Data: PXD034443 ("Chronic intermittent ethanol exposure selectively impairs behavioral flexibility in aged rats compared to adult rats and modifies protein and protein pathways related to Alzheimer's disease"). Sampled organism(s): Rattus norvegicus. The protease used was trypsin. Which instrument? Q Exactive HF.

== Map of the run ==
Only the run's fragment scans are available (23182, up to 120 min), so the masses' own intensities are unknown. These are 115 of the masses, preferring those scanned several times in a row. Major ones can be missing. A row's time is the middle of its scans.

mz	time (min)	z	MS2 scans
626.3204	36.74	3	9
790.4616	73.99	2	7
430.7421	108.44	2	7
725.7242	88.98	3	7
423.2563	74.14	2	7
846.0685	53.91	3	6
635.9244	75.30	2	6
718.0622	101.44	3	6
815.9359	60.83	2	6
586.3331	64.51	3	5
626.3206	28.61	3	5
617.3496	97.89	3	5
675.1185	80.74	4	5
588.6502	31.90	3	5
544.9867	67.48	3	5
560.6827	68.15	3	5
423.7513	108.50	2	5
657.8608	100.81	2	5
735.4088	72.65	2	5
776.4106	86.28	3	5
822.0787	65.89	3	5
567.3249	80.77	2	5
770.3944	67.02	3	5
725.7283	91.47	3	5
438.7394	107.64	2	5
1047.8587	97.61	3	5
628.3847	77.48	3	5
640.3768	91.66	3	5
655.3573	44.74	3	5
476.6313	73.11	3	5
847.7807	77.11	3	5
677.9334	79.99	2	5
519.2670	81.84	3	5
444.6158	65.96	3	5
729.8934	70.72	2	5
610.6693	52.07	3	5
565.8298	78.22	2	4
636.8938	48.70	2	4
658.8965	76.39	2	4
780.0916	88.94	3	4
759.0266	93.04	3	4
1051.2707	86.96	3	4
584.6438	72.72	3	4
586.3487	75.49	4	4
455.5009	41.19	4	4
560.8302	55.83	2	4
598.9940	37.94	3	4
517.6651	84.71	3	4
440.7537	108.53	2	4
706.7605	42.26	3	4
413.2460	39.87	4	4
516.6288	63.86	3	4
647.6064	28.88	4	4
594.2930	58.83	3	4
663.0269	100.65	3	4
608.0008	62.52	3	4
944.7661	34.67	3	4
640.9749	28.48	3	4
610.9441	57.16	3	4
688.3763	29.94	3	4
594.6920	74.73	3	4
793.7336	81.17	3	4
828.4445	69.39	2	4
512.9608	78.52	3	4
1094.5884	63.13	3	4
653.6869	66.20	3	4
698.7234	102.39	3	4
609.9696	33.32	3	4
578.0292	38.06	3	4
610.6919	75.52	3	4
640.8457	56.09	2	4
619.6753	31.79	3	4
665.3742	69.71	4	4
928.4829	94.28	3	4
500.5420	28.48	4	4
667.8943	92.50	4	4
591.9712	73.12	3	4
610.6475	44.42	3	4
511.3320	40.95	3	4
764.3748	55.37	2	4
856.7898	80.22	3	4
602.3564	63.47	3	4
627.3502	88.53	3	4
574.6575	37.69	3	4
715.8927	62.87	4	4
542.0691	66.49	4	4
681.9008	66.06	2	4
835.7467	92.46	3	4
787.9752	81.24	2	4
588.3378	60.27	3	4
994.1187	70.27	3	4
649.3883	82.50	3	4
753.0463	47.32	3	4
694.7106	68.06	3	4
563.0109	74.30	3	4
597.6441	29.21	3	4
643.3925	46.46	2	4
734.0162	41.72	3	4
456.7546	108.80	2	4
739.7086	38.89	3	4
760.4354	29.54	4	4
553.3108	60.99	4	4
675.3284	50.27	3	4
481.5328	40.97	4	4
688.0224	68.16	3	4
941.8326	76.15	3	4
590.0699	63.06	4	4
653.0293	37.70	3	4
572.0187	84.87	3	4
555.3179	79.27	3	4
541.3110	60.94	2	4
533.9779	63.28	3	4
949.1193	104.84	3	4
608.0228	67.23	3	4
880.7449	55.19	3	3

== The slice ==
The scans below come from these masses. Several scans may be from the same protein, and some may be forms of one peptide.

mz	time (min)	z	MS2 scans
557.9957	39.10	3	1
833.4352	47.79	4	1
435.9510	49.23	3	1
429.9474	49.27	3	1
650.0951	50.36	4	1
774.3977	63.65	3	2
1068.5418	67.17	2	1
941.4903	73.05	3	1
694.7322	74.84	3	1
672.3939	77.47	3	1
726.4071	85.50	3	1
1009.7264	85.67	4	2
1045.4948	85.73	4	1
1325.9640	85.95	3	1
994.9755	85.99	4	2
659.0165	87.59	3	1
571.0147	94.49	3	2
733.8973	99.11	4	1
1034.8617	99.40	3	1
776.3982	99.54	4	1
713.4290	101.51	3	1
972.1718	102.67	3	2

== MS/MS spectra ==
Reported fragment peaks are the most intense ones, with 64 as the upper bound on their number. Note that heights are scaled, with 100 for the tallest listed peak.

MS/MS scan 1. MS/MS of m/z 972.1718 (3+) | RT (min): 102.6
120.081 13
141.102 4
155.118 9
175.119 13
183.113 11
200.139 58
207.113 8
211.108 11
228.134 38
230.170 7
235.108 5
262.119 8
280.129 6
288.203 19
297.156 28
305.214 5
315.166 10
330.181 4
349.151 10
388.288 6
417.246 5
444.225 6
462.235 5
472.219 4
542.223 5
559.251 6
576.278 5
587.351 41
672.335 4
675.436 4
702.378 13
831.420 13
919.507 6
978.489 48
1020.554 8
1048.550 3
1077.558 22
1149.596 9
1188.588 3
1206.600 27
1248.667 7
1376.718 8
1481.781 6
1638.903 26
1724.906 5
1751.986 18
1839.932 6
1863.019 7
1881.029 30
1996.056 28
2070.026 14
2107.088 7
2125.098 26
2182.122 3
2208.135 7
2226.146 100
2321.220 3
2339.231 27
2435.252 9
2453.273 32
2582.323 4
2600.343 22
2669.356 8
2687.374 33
Candidates:
- NLSFNITEDELK[TMTpro]EVFEDAVEIR	secure, 99%
Source protein: Nucleolin (Ncl, P13383)
Fragment ions:
immonium F 120.081
y1 175.119
a2 200.139
int. SF-CO 207.113
b2-NH3 211.108
b2 228.134
int. SF 235.108
int. FN 262.119
y2 288.203
b3-H2O 297.156
cleaved tag 305.214
b3 315.166
int. SFN 349.151
y3 417.246
b4-H2O 444.225
b4 462.235
b5-NH3 559.251
b5 576.278
y5 587.351
b6-NH3 672.335
int. ELK[TMTpro] 675.436
y6 702.378
y7 831.420
y8 978.489
y9 1077.558
y10-H2O 1188.588
y10 1206.600
y11 1638.903
y12 1751.986
y13-H2O 1863.019
y13 1881.029
y14 1996.056
y15-H2O 2107.088
y15 2125.098
y16-H2O 2208.135
y16 2226.146
y17-H2O 2321.220
y17 2339.231
y18-H2O 2435.252
y18 2453.273
y19-H2O 2582.323
y19 2600.343
y20-H2O 2669.356
y20 2687.374

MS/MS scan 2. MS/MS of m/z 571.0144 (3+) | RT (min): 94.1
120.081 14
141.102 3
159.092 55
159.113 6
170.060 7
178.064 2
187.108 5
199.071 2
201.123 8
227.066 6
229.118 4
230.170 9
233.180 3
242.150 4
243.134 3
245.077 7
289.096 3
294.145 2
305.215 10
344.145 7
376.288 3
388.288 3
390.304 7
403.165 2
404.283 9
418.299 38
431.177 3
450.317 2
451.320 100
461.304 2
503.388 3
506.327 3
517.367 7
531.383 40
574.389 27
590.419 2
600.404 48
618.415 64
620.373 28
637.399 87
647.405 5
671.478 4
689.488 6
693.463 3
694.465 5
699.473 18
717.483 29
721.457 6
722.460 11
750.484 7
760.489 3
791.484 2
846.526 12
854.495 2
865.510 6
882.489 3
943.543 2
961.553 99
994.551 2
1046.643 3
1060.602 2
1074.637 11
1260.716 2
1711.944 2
Candidates:
- [TMTpro]-LISVEDLWK[TMTpro]	secure, 99%
Source protein: Stromal interaction molecule 1 (Stim1, P84903)
Fragment ions:
immonium W 159.092
int. SV-CO 159.113
int. SV 187.108
int. IS 201.123
int. ED-H2O 227.066
int. VE 229.118
int. ED 245.077
cleaved tag 305.215
int. VED 344.145
a1 390.304
b1 418.299
int. SVED 431.177
y1 451.320
a2 503.388
b2 531.383
a3 590.419
b3-H2O 600.404
b3 618.415
y2-NH3 620.373
y2 637.399
a4 689.488
b4-H2O 699.473
b4 717.483
y3 750.484
b5 846.526
y4 865.510
b6-H2O 943.543
b6 961.553
y5 994.551
a7 1046.643
b7 1074.637
b8 1260.716

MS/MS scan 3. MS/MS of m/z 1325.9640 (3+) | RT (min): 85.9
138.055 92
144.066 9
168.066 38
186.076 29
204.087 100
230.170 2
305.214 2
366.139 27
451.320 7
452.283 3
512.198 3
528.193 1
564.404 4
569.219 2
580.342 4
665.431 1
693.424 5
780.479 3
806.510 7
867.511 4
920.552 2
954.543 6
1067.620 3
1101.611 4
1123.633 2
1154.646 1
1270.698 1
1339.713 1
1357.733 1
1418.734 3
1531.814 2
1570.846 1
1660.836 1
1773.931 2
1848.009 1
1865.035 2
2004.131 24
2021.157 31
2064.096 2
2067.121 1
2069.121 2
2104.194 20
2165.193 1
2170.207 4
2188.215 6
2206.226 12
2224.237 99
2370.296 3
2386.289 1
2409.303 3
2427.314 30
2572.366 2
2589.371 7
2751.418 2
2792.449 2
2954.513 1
Candidates:
- [TMTpro]-FQLLNFSSSELK[TMTpro] plus an N-glycan near 1955 Da; its composition is open	probable, 90%
Source protein: Cell adhesion molecule 1 (Cadm1, Q6AYP5)
Fragment ions:
oxonium HexNAc fragment 138.055
oxonium HexNAc fragment 144.066
oxonium HexNAc-2H2O 168.066
oxonium HexNAc-H2O 186.076
oxonium HexNAc 204.087
cleaved tag 305.214
oxonium HexHexNAc 366.139
y1 451.320
b1 452.283
oxonium Hex2HexNAc 528.193
y2 564.404
b2 580.342
a3 665.431
b3 693.424
y4 780.479
b4 806.510
y5 867.511
b5 920.552
y6 954.543
b6 1067.620
y7 1101.611
b7 1154.646
b11 1570.846
Y0 2021.157
Y1 2224.237
Y2 2427.314
Y3 2589.371
Y4 2751.418

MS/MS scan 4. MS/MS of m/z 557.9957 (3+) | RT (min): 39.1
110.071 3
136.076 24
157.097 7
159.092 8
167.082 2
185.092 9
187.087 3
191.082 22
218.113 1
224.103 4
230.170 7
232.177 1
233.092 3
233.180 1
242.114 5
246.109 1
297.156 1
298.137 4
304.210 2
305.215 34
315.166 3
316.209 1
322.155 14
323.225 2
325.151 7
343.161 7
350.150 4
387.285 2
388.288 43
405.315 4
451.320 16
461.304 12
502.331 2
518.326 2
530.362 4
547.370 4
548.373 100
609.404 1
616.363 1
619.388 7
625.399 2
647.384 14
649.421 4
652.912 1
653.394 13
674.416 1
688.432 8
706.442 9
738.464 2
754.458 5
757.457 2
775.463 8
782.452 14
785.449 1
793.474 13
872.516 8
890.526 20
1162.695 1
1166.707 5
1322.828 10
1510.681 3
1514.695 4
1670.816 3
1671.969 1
Candidates:
- YWK[TMTpro]PSGTPK[TMTpro]	secure, 99%
Source protein: Monoglyceride lipase (Mgll, Q8R431)
Fragment ions:
immonium Y 136.076
int. PS-CO 157.097
immonium W 159.092
int. PS-H2O 167.082
int. PS 185.092
int. PSG-H2O 224.103
int. PSG 242.114
int. SGT 246.109
cleaved tag 305.215
y3-H2O++ 316.209
a2 322.155
int. PSGT 343.161
b2 350.150
y1 451.320
y2-H2O 530.362
y2 548.373
int. WK[TMTpro] 619.388
y3 649.421
y7-H2O++ 652.912
int. K[TMTpro]PSG 674.416
y4-H2O 688.432
y4 706.442
a3 754.458
y5-H2O 775.463
b3 782.452
y5 793.474
y6-H2O 872.516
y6 890.526
y7 1322.828
parent 1671.969

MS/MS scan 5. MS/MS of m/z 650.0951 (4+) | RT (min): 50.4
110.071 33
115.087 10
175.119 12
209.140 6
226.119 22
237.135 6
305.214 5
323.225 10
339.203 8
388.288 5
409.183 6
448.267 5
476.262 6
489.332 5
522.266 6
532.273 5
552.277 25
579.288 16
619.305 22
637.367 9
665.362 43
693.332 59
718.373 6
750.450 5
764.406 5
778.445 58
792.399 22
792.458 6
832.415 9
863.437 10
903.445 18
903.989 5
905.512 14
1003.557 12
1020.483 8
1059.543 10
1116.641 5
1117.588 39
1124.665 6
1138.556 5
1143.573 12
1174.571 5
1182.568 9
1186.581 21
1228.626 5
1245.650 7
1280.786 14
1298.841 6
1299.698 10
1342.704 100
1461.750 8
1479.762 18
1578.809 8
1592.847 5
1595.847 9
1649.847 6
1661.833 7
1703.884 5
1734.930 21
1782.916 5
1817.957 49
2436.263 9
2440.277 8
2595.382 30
Candidates:
- HVGDLGNVAAGK[TMTpro]DGVANVSIEDR	secure, 99%
Source protein: Superoxide dismutase [Cu-Zn] (Sod1, P07632)
Fragment ions:
immonium H 110.071
y1 175.119
a2 209.140
b2 237.135
cleaved tag 305.214
b4 409.183
b5 522.266
y4 532.273
b6 579.288
y5 619.305
b7 693.332
y6 718.373
a8 764.406
b8 792.399
y7 832.415
b9 863.437
y8 903.445
y10 1059.543
y11 1174.571
b14-NH3 1578.809
b14 1595.847
y14 1734.930

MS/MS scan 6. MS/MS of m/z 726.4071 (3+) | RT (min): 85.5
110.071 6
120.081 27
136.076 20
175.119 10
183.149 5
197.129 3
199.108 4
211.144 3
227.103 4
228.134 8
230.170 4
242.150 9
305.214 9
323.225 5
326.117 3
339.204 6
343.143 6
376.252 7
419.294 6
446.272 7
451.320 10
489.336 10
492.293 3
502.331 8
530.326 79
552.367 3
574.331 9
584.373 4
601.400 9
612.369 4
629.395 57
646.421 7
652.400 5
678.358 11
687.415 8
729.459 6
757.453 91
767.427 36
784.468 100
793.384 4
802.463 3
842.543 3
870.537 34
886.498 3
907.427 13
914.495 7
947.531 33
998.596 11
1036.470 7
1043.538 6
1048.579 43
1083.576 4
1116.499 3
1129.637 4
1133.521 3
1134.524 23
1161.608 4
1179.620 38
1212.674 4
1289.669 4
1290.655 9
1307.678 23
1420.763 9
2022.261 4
Candidates:
- [TMTpro]-PQVQIQMTYPLQGLTR	secure, 99%
Source protein: Cell adhesion molecule 1 (Cadm1, Q6AYP5)
Fragment ions:
immonium Y 136.076
y1 175.119
int. PL-CO 183.149
int. PL 211.144
int. QV 228.134
int. QI 242.150
cleaved tag 305.214
int. PLQ 339.204
y4 446.272
a2 502.331
b2 530.326
y5 574.331
a3 601.400
b3-NH3 612.369
b3 629.395
y6 687.415
a4 729.459
b4 757.453
y7 784.468
a5 842.543
b5 870.537
y8 947.531
b6 998.596
y9 1048.579
b7 1129.637
y10-H2O 1161.608
y10 1179.620
b8-H2O 1212.674
y11-H2O 1289.669
y11-NH3 1290.655
y11 1307.678
y12 1420.763

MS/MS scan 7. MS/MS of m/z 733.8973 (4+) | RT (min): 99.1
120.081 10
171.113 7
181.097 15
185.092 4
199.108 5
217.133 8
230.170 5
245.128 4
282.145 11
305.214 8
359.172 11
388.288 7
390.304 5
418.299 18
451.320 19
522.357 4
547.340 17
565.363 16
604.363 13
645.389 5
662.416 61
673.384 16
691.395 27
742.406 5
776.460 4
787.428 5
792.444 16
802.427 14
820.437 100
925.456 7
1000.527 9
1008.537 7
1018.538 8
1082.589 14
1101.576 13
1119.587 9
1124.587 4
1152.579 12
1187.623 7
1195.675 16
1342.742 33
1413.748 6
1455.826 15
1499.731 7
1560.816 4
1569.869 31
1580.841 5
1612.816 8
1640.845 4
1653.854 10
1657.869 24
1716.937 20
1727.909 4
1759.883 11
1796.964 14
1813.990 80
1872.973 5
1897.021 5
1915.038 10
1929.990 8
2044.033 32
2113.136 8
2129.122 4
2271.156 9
Candidates: no reliable match

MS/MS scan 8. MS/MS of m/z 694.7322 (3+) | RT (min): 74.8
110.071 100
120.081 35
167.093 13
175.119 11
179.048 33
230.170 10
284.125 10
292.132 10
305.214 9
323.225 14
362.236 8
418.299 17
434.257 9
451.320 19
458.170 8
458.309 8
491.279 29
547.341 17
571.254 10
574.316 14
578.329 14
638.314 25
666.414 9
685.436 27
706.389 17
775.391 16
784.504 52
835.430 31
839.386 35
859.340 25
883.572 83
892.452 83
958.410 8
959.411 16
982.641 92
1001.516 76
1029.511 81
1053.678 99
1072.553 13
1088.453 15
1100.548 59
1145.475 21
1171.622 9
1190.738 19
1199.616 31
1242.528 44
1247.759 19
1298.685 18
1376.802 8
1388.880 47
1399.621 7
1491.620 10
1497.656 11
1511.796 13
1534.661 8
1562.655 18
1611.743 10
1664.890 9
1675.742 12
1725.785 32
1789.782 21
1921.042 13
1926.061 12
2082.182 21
Candidates:
- [TMTpro]-LC[Carbamidomethyl]QEGHAVVVNILIGR	secure, 99%
Source protein: 2-hydroxyacyl-CoA lyase 2 (Ilvbl, A6K931)
Fragment ions:
immonium H 110.071
y1 175.119
cleaved tag 305.214
b1 418.299
y4 458.309
b2 578.329
y6 685.436
b3 706.389
y7 784.504
b4 835.430
y8 883.572
b5 892.452
y9 982.641
a6 1001.516
b6 1029.511
y10 1053.678
a7 1072.553
b7 1100.548
a8 1171.622
y11 1190.738
b8 1199.616
y12 1247.759
b9 1298.685
y13 1376.802
b11 1511.796
y15 1664.890
parent 2082.182

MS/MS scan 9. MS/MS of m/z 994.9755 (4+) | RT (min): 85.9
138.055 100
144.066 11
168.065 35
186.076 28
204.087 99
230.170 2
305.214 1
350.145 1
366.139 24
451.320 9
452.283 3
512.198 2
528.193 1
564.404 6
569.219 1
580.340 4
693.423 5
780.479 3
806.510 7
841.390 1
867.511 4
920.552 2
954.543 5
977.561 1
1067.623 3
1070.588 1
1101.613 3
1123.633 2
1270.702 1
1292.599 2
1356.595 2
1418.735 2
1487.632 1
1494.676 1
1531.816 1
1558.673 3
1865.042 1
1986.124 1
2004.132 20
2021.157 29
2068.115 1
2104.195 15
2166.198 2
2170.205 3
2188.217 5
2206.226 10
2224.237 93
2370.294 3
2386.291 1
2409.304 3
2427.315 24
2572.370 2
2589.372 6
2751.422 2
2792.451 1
Candidates:
- [TMTpro]-FQLLNFSSSELK[TMTpro] plus an N-glycan near 1956 Da; its composition is open	probable, 90%
Source protein: Cell adhesion molecule 1 (Cadm1, Q6AYP5)
Fragment ions:
oxonium HexNAc fragment 138.055
oxonium HexNAc fragment 144.066
oxonium HexNAc-2H2O 168.065
oxonium HexNAc-H2O 186.076
oxonium HexNAc 204.087
cleaved tag 305.214
oxonium HexHexNAc 366.139
y1 451.320
b1 452.283
oxonium HexHexNAcFuc 512.198
oxonium Hex2HexNAc 528.193
y2 564.404
b2 580.340
b3 693.423
y4 780.479
b4 806.510
y5 867.511
b5 920.552
y6 954.543
b6 1067.623
y7 1101.613
Y0 2021.157
Y1 2224.237
Y1+Fuc 2370.294
Y2 2427.315
Y3 2589.372
Y4 2751.422

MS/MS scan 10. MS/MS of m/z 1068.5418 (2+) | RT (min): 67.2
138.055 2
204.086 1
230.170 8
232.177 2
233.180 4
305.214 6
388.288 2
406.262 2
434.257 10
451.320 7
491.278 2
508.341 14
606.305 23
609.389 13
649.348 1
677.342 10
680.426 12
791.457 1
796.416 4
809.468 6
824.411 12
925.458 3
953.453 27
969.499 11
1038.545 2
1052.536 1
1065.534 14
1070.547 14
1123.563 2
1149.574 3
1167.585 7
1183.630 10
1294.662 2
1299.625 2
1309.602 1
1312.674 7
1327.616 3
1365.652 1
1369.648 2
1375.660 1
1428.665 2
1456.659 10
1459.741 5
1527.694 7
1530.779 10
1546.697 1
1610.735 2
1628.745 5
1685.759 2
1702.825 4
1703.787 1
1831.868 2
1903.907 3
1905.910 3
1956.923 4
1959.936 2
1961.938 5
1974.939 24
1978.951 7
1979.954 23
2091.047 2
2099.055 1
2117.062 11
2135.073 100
Candidates:
- [TMTpro]-EGDAFELTC[Carbamidomethyl]EATGK[TMTpro]	secure, 99%
Source protein: Cell adhesion molecule 1 (Cadm1, Q6AYP5)
Fragment ions:
cleaved tag 305.214
a1 406.262
b1 434.257
y1 451.320
b2 491.278
y2 508.341
b3 606.305
y3 609.389
a4 649.348
b4 677.342
y4 680.426
y5-H2O 791.457
a5 796.416
y5 809.468
b5 824.411
a6 925.458
b6 953.453
y6 969.499
y7-H2O 1052.536
y7 1070.547
b8-H2O 1149.574
b8 1167.585
y8 1183.630
y9-H2O 1294.662
a9 1299.625
b9-H2O 1309.602
y9 1312.674
b9 1327.616
a10 1428.665
b10 1456.659
y10 1459.741
b11 1527.694
y11 1530.779
b12-H2O 1610.735
b12 1628.745
b13 1685.759
y13 1702.825

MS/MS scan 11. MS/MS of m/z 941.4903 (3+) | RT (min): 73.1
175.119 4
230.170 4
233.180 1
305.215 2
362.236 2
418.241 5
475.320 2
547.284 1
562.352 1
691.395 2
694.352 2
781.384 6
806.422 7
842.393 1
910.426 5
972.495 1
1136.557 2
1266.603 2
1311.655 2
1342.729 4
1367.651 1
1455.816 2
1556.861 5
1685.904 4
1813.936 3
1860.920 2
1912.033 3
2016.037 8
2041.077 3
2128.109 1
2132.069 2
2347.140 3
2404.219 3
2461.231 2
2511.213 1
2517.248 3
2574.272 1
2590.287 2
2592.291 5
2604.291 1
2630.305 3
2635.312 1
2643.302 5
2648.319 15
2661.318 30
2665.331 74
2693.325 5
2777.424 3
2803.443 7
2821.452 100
Candidates:
- [TMTpro]-GLSEDTTEETLK[TMTpro]ESFEGSVR	secure, 99%
Source protein: Nucleolin (Ncl, P13383)
Fragment ions:
y1 175.119
cleaved tag 305.215
b1 362.236
y4 418.241
b2 475.320
y5 547.284
b3 562.352
b4 691.395
y6 694.352
y7 781.384
b5 806.422
y8 910.426
b9 1266.603
y9 1342.729
b10 1367.651
y10 1455.816
y11 1556.861
y12 1685.904
y16 2132.069
y19 2461.231

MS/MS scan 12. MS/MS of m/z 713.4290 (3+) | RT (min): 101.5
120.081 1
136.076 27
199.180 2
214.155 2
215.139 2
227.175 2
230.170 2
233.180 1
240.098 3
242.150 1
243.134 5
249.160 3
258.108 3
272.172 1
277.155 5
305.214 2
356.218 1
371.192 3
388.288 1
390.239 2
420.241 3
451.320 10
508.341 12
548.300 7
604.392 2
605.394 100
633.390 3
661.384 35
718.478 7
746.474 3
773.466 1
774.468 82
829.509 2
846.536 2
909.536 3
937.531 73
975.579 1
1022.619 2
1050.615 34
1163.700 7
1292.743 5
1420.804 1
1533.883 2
Candidates:
- [TMTpro]-DQLIYLLEQLPGK[TMTpro]	secure, 99%
Source protein: Vacuolar protein sorting-associated protein 33B (Vps33b, Q63616)
Fragment ions:
immonium Y 136.076
int. LI-CO 199.180
int. QL-CO 214.155
int. LE-CO 215.139
int. LI 227.175
int. EQ-H2O 240.098
int. QL 242.150
int. LE 243.134
int. IY-CO 249.160
int. EQ 258.108
int. IY 277.155
cleaved tag 305.214
int. LLE 356.218
int. LEQ 371.192
int. LIY 390.239
b1 420.241
y1 451.320
y2 508.341
b2 548.300
y3 605.394
a3 633.390
b3 661.384
y4 718.478
a4 746.474
b4 774.468
y5-NH3 829.509
y5 846.536
a5 909.536
b5 937.531
y6 975.579
a6 1022.619
b6 1050.615
b7 1163.700
b8 1292.743
b9 1420.804
b10 1533.883

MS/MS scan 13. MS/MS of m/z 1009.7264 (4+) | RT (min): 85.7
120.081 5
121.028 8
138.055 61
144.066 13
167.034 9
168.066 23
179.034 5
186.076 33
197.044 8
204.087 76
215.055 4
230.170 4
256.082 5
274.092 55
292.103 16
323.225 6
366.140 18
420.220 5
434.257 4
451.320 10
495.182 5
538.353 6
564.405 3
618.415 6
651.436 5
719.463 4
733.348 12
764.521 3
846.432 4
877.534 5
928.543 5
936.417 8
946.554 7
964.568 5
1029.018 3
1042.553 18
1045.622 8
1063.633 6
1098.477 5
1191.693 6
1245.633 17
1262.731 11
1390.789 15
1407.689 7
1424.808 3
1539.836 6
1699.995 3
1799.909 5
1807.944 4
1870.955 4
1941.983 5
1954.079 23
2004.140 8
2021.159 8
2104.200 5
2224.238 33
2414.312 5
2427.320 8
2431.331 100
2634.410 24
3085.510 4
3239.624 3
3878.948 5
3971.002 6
Candidates:
- [TMTpro]-FQLLNFSSSELK[TMTpro] carrying about 2013 Da of N-glycan of unsettled composition, taking the precursor as the M+2 isotope peak	probable, 90%
Source protein: Cell adhesion molecule 1 (Cadm1, Q6AYP5)
Fragment ions:
immonium F 120.081
oxonium HexNAc fragment 138.055
oxonium HexNAc fragment 144.066
oxonium HexNAc-2H2O 168.066
oxonium HexNAc-H2O 186.076
oxonium HexNAc 204.087
oxonium HexHexNAc 366.140
y5++ 434.257
y1 451.320
y2 564.405
y10-NH3 1424.808
Y0 2021.159
Y1 2224.238
Y2 2427.320

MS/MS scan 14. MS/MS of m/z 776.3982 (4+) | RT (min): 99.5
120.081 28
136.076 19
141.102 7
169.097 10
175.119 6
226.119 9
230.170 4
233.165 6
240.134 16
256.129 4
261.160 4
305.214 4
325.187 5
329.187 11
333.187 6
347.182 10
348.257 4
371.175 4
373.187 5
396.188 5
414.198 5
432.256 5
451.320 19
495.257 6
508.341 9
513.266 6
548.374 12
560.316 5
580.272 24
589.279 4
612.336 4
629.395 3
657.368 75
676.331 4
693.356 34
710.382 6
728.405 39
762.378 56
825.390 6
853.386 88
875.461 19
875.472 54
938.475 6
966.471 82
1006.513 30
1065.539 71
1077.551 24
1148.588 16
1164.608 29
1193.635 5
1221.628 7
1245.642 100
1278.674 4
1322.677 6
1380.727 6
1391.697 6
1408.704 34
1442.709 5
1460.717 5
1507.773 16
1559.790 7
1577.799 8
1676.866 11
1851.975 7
Candidates:
- [TMTpro]-C[Carbamidomethyl]DLC[Carbamidomethyl]LVVGTSSVVYPAAMFAPQVASR	secure, 99%
Source protein: NAD-dependent protein deacylase sirtuin-5, mitochondrial (Sirt5, Q68FX9)
Fragment ions:
immonium F 120.081
immonium Y 136.076
int. PA-CO 141.102
int. PA 169.097
y1 175.119
int. PQ 226.119
int. PAA 240.134
cleaved tag 305.214
int. PQV 325.187
y6++ 329.187
y3 333.187
int. PAAM 371.175
int. C[Carbamidomethyl]LV 373.187
y4 432.256
y5 560.316
b2 580.272
int. PAAMFA 589.279
y6 657.368
b3 693.356
y7 728.405
a4 825.390
b4 853.386
y8 875.472
a5 938.475
b5 966.471
y9 1006.513
b6 1065.539
y10 1077.551
y11 1148.588
b7 1164.608
a8 1193.635
b8 1221.628
y12 1245.642
b9 1322.677
b10-H2O 1391.697
y13 1408.704
y14 1507.773
b12-H2O 1577.799
b13-H2O 1676.866

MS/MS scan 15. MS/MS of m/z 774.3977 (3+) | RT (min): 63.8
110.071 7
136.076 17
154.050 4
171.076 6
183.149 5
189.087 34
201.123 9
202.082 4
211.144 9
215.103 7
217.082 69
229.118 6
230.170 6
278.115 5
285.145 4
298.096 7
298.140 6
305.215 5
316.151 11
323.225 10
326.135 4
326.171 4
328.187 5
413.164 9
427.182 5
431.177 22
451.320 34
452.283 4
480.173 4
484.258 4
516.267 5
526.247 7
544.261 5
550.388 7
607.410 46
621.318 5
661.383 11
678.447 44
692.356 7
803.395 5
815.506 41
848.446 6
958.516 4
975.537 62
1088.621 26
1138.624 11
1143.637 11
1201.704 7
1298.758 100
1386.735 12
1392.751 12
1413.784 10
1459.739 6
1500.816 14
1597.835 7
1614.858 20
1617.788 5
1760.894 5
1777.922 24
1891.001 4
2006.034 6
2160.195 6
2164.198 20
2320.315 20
Candidates:
- SEVDLYNSDPLIC[Carbamidomethyl]HAGVK[TMTpro]	secure, 99%
Source protein: Monoglyceride lipase (Mgll, Q8R431)
Fragment ions:
immonium H 110.071
immonium Y 136.076
int. PL-CO 183.149
a2 189.087
int. EV-CO 201.123
int. NS 202.082
int. PL 211.144
int. VD 215.103
b2 217.082
int. EV 229.118
int. YN 278.115
int. C[Carbamidomethyl]H 298.096
b3-H2O 298.140
cleaved tag 305.215
b3 316.151
int. DPL 326.171
int. VDL 328.187
b4-H2O 413.164
b4 431.177
y1 451.320
int. YNSD 480.173
int. PLIC[Carbamidomethyl] 484.258
a5 516.267
b5-H2O 526.247
b5 544.261
y2 550.388
y3 607.410
int. PLIC[Carbamidomethyl]H 621.318
y4 678.447
int. PLIC[Carbamidomethyl]HA 692.356
y5 815.506
y6-NH3 958.516
y6 975.537
y7 1088.621
y8 1201.704
y9 1298.758
y10 1413.784
y11 1500.816
y12-NH3 1597.835
y12 1614.858
y13-NH3 1760.894
y13 1777.922
y14 1891.001
y15 2006.034

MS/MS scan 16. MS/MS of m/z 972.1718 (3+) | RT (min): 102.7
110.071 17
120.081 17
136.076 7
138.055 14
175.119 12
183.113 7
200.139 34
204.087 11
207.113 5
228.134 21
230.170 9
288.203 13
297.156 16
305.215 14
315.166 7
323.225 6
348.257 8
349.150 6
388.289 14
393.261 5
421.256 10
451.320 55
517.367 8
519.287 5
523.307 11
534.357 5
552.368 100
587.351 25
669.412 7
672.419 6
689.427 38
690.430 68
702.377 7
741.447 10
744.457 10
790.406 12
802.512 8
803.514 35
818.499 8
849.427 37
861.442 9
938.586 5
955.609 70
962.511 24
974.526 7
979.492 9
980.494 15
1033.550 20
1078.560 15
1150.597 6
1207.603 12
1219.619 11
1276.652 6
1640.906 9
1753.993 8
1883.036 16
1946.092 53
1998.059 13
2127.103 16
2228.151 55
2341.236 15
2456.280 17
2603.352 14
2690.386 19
Same precursor as scan 1 and at about the same time. Shared peaks include that scan's b2, b3, y1, y2, y5 and y6.
Candidates:
- NLSFNITEDELK[TMTpro]EVFEDAVEIR	probable, 90%
Source protein: Nucleolin (Ncl, P13383)
Fragment ions:
immonium F 120.081
y1 175.119
a2 200.139
b2 228.134
y2 288.203
b3-H2O 297.156
cleaved tag 305.215
b3 315.166
y5 587.351
y6 702.377
b7 790.406
b15-H2O++ 1033.550

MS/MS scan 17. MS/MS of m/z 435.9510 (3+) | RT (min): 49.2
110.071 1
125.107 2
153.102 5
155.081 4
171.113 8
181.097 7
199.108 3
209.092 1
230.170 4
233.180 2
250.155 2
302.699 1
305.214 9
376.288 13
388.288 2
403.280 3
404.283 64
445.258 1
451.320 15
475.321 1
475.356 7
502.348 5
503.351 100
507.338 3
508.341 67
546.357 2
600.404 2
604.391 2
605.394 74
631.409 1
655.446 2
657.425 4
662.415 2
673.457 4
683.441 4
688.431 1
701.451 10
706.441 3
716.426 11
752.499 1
Candidates:
- [TMTpro]-VVPTPGK[TMTpro]	secure, 99%
Source protein: Nucleolin (Ncl, P13383)
Fragment ions:
int. PG 155.081
int. PT-CO 171.113
int. PT-H2O 181.097
int. PT 199.108
cleaved tag 305.214
a1 376.288
b1 404.283
y1 451.320
a2 475.356
b2 503.351
y2 508.341
b3 600.404
y3 605.394
a4 673.457
b4-H2O 683.441
y4-H2O 688.431
b4 701.451
y4 706.441

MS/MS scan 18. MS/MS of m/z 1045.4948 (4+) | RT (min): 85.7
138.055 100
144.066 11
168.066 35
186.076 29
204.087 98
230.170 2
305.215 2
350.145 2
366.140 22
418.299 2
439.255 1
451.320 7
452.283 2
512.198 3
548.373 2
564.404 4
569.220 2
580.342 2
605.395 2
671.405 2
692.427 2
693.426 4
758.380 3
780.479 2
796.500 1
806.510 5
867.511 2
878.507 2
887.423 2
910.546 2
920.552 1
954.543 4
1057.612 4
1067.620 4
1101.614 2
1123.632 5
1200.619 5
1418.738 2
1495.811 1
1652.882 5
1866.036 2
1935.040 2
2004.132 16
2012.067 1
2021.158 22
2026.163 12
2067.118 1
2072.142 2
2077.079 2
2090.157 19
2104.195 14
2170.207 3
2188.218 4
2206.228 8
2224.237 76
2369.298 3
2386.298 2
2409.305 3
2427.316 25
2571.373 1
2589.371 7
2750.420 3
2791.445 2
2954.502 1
Candidates:
- [TMTpro]-FQLLNFSSSELK[TMTpro], glycosylated (about 2158 Da of glycan, composition uncertain)	probable, 90%
Source protein: Cell adhesion molecule 1 (Cadm1, Q6AYP5)
Fragment ions:
oxonium HexNAc fragment 138.055
oxonium HexNAc fragment 144.066
oxonium HexNAc-2H2O 168.066
oxonium HexNAc-H2O 186.076
oxonium HexNAc 204.087
cleaved tag 305.215
oxonium HexHexNAc 366.140
y1 451.320
b1 452.283
y2 564.404
b2 580.342
b3 693.426
y4 780.479
b4 806.510
y5 867.511
b5 920.552
y6 954.543
b6 1067.620
y7 1101.614
Y0 2021.158
Y1 2224.237
Y2 2427.316
Y3 2589.371

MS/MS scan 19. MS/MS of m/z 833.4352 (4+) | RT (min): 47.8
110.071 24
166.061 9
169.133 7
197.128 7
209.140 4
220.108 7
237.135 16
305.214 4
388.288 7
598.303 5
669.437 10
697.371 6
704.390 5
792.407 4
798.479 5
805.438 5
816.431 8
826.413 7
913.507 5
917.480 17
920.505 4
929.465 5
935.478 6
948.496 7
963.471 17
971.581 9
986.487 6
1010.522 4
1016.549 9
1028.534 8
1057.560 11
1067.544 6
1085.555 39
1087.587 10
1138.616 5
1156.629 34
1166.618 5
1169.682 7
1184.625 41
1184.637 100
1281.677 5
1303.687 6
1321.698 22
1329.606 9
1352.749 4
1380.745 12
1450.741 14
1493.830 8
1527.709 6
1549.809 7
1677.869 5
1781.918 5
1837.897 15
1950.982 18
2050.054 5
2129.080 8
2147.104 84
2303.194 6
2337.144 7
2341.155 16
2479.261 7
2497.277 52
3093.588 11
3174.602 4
Candidates:
- VHK[TMTpro]EDDGVPVIC[Carbamidomethyl]QVEHPAVTGNLQTQR	secure, 99%
Source protein: Cell adhesion molecule 1 (Cadm1, Q6AYP5)
Fragment ions:
immonium H 110.071
int. VP-CO 169.133
int. VP 197.128
a2 209.140
b2 237.135
cleaved tag 305.214
int. PVIC[Carbamidomethyl]Q 598.303
b3 669.437
int. PVIC[Carbamidomethyl]QV 697.371
int. K[TMTpro]EDD 792.407
b4 798.479
y7 816.431
b5 913.507
y8 917.480
b6-H2O 1010.522
y9 1016.549
b6 1028.534
a7 1057.560
b7-H2O 1067.544
b7 1085.555
y10 1087.587
a8 1156.629
b8-H2O 1166.618
b8 1184.625
y11 1184.637
b9 1281.677
y12-H2O 1303.687
y12 1321.698
a10 1352.749
b10 1380.745
y13 1450.741
b11 1493.830
y14 1549.809
y15 1677.869
b13 1781.918
y16 1837.897
y17 1950.982
y18 2050.054
b16-H2O 2129.080
b16 2147.104
y21 2303.194
b20-H2O 2497.277

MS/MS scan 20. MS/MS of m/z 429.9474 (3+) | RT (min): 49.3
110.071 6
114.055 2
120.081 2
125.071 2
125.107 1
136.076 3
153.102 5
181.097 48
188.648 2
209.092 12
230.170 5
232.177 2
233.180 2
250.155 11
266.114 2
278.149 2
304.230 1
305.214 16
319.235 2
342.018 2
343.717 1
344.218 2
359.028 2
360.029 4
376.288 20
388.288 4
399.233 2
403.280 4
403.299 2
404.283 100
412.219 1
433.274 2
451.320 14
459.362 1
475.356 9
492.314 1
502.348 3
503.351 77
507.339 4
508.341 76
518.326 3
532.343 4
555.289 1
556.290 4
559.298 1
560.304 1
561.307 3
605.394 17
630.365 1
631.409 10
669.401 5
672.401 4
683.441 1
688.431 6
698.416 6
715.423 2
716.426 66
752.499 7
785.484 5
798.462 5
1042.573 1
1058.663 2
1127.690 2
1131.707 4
Relative to scan 17, this peptide measures about 18.01 Da lighter. Recurring here: that scan's b1, b2, y1, y2 and y3. Moved by the same mass: that scan's b4 to 683.441, y4 to 688.431.
Candidates:
- [TMTpro]-VVPT[Dehydrated]PGK[TMTpro]	probable, 90%
Source protein: Nucleolin (Ncl, P13383)
Fragment ions:
int. PT[Dehydrated]-CO 153.102
int. PT[Dehydrated] 181.097
int. PT[Dehydrated]P 278.149
cleaved tag 305.214
a1 376.288
b1 404.283
y1 451.320
a2 475.356
b2 503.351
y2 508.341
y3 605.394
b4 683.441
y4 688.431
y5 785.484

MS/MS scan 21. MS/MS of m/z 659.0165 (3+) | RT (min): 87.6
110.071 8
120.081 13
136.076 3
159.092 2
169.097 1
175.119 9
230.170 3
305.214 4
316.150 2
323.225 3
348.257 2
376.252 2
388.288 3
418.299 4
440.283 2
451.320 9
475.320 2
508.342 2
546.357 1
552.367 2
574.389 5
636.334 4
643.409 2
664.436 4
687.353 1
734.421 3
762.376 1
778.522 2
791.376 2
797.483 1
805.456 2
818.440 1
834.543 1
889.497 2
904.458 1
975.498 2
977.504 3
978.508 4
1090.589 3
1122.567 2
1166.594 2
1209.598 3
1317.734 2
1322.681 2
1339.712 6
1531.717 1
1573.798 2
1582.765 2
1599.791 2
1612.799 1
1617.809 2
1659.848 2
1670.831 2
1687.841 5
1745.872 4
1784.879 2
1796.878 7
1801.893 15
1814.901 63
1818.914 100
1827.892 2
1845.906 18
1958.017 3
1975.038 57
Candidates: unidentified

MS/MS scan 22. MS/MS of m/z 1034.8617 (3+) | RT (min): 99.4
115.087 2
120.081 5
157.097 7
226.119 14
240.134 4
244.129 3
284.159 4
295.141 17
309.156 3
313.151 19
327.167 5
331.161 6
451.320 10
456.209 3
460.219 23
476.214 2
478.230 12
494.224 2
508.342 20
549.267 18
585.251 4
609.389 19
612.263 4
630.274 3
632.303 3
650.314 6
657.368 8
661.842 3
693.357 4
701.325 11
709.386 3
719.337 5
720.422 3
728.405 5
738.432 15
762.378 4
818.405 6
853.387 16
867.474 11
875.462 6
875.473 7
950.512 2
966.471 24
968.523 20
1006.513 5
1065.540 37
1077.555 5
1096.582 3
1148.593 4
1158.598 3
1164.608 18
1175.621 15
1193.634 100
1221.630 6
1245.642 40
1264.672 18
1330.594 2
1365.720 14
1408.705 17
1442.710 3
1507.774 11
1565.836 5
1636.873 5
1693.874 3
Same neutral mass as scan 14, at another charge and at about the same time. The peaks in common include scan 14's y7, y8, y9, y10, y11, y12, y13 and y14.
Candidates:
- [TMTpro]-C[Carbamidomethyl]DLC[Carbamidomethyl]LVVGTSSVVYPAAMFAPQVASR	secure, 99%
Source protein: NAD-dependent protein deacylase sirtuin-5, mitochondrial (Sirt5, Q68FX9)
Fragment ions:
immonium F 120.081
int. PAA 240.134
y6 657.368
b3 693.357
y7 728.405
b4 853.387
y8 875.473
b5 966.471
y9 1006.513
b6 1065.540
y10 1077.555
y11 1148.593
b7 1164.608
a8 1193.634
b8 1221.630
y12 1245.642
y13 1408.705
y14 1507.774
y16 1693.874

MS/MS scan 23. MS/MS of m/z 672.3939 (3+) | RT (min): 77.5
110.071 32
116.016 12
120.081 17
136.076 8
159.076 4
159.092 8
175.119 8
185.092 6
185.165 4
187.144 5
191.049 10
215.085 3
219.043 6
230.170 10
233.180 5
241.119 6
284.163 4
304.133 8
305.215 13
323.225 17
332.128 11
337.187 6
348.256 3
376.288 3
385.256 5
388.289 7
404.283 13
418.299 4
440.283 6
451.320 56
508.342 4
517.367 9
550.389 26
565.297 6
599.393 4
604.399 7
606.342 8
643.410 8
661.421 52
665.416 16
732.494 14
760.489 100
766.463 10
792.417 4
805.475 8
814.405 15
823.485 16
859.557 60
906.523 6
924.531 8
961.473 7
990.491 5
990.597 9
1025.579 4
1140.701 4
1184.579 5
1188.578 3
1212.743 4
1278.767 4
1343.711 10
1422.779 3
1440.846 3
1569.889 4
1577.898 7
Candidates:
- [TMTpro]-VLSGVVMTTGTDVK[TMTpro]	secure, 99%
Source protein: Double-stranded RNA-specific editase 1 (Adarb1, P51400)
Fragment ions:
int. TG 159.076
cleaved tag 305.215
a1 376.288
b1 404.283
y1 451.320
b2 517.367
y2 550.389
b3 604.399
b4-H2O 643.410
b4 661.421
y3 665.416
a5 732.494
b5 760.489
y4 766.463
y5-H2O 805.475
y5 823.485
b6 859.557
y6-H2O 906.523
y6 924.531
b7 990.597
y7 1025.579

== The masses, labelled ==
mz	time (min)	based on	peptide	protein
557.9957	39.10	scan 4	YWK[TMTpro]PSGTPK[TMTpro]	Mgll
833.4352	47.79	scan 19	VHK[TMTpro]EDDGVPVIC[Carbamidomethyl]QVEHPAVTGNLQTQR	Cadm1
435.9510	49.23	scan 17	[TMTpro]-VVPTPGK[TMTpro]	Ncl
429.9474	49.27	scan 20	[TMTpro]-VVPT[Dehydrated]PGK[TMTpro]	Ncl
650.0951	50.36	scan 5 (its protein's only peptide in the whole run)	HVGDLGNVAAGK[TMTpro]DGVANVSIEDR	Sod1 (rests on one peptide)
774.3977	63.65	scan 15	SEVDLYNSDPLIC[Carbamidomethyl]HAGVK[TMTpro]	Mgll
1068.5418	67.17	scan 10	[TMTpro]-EGDAFELTC[Carbamidomethyl]EATGK[TMTpro]	Cadm1
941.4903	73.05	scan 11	[TMTpro]-GLSEDTTEETLK[TMTpro]ESFEGSVR	Ncl
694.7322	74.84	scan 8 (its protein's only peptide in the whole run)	[TMTpro]-LC[Carbamidomethyl]QEGHAVVVNILIGR	Ilvbl (rests on one peptide)
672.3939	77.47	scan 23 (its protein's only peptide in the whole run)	[TMTpro]-VLSGVVMTTGTDVK[TMTpro]	Adarb1 (rests on one peptide)
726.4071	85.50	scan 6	[TMTpro]-PQVQIQMTYPLQGLTR	Cadm1
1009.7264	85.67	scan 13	[TMTpro]-FQLLNFSSSELK[TMTpro] plus an N-glycan near 2013 Da; its composition is open, taking the precursor as the M+2 isotope peak	Cadm1
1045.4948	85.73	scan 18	[TMTpro]-FQLLNFSSSELK[TMTpro] carrying about 2158 Da of N-glycan of unsettled composition	Cadm1
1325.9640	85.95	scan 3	[TMTpro]-FQLLNFSSSELK[TMTpro] with an N-glycan of about 1955 Da, composition not settled	Cadm1
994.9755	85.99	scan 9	[TMTpro]-FQLLNFSSSELK[TMTpro] plus an N-glycan near 1956 Da; its composition is open	Cadm1
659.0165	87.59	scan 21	unassigned	-
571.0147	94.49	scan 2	[TMTpro]-LISVEDLWK[TMTpro]	Stim1
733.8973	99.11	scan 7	unassigned	-
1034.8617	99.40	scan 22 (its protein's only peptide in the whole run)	[TMTpro]-C[Carbamidomethyl]DLC[Carbamidomethyl]LVVGTSSVVYPAAMFAPQVASR	Sirt5 (rests on one peptide)
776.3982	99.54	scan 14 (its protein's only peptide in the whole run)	[TMTpro]-C[Carbamidomethyl]DLC[Carbamidomethyl]LVVGTSSVVYPAAMFAPQVASR	Sirt5 (rests on one peptide)
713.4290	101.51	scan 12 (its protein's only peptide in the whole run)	[TMTpro]-DQLIYLLEQLPGK[TMTpro]	Vps33b (rests on one peptide)
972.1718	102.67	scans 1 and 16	NLSFNITEDELK[TMTpro]EVFEDAVEIR	Ncl

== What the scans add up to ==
- Scans 1, 11, 16, 17 and 20: 3 peptides of Nucleolin (Ncl, P13383). These scans cover residues 103-109, 403-424 and 581-600 of its 713 residues.
- Scans 3, 6, 9, 10, 13, 18 and 19: 4 peptides of Cell adhesion molecule 1 (Cadm1, Q6AYP5). These scans cover residues 100-111, 212-238 and 246-275 of its 476 residues.
- Scans 4 and 15: 2 peptides of Monoglyceride lipase (Mgll, Q8R431). These scans cover residues 34-42 and 189-206 of its 303 residues.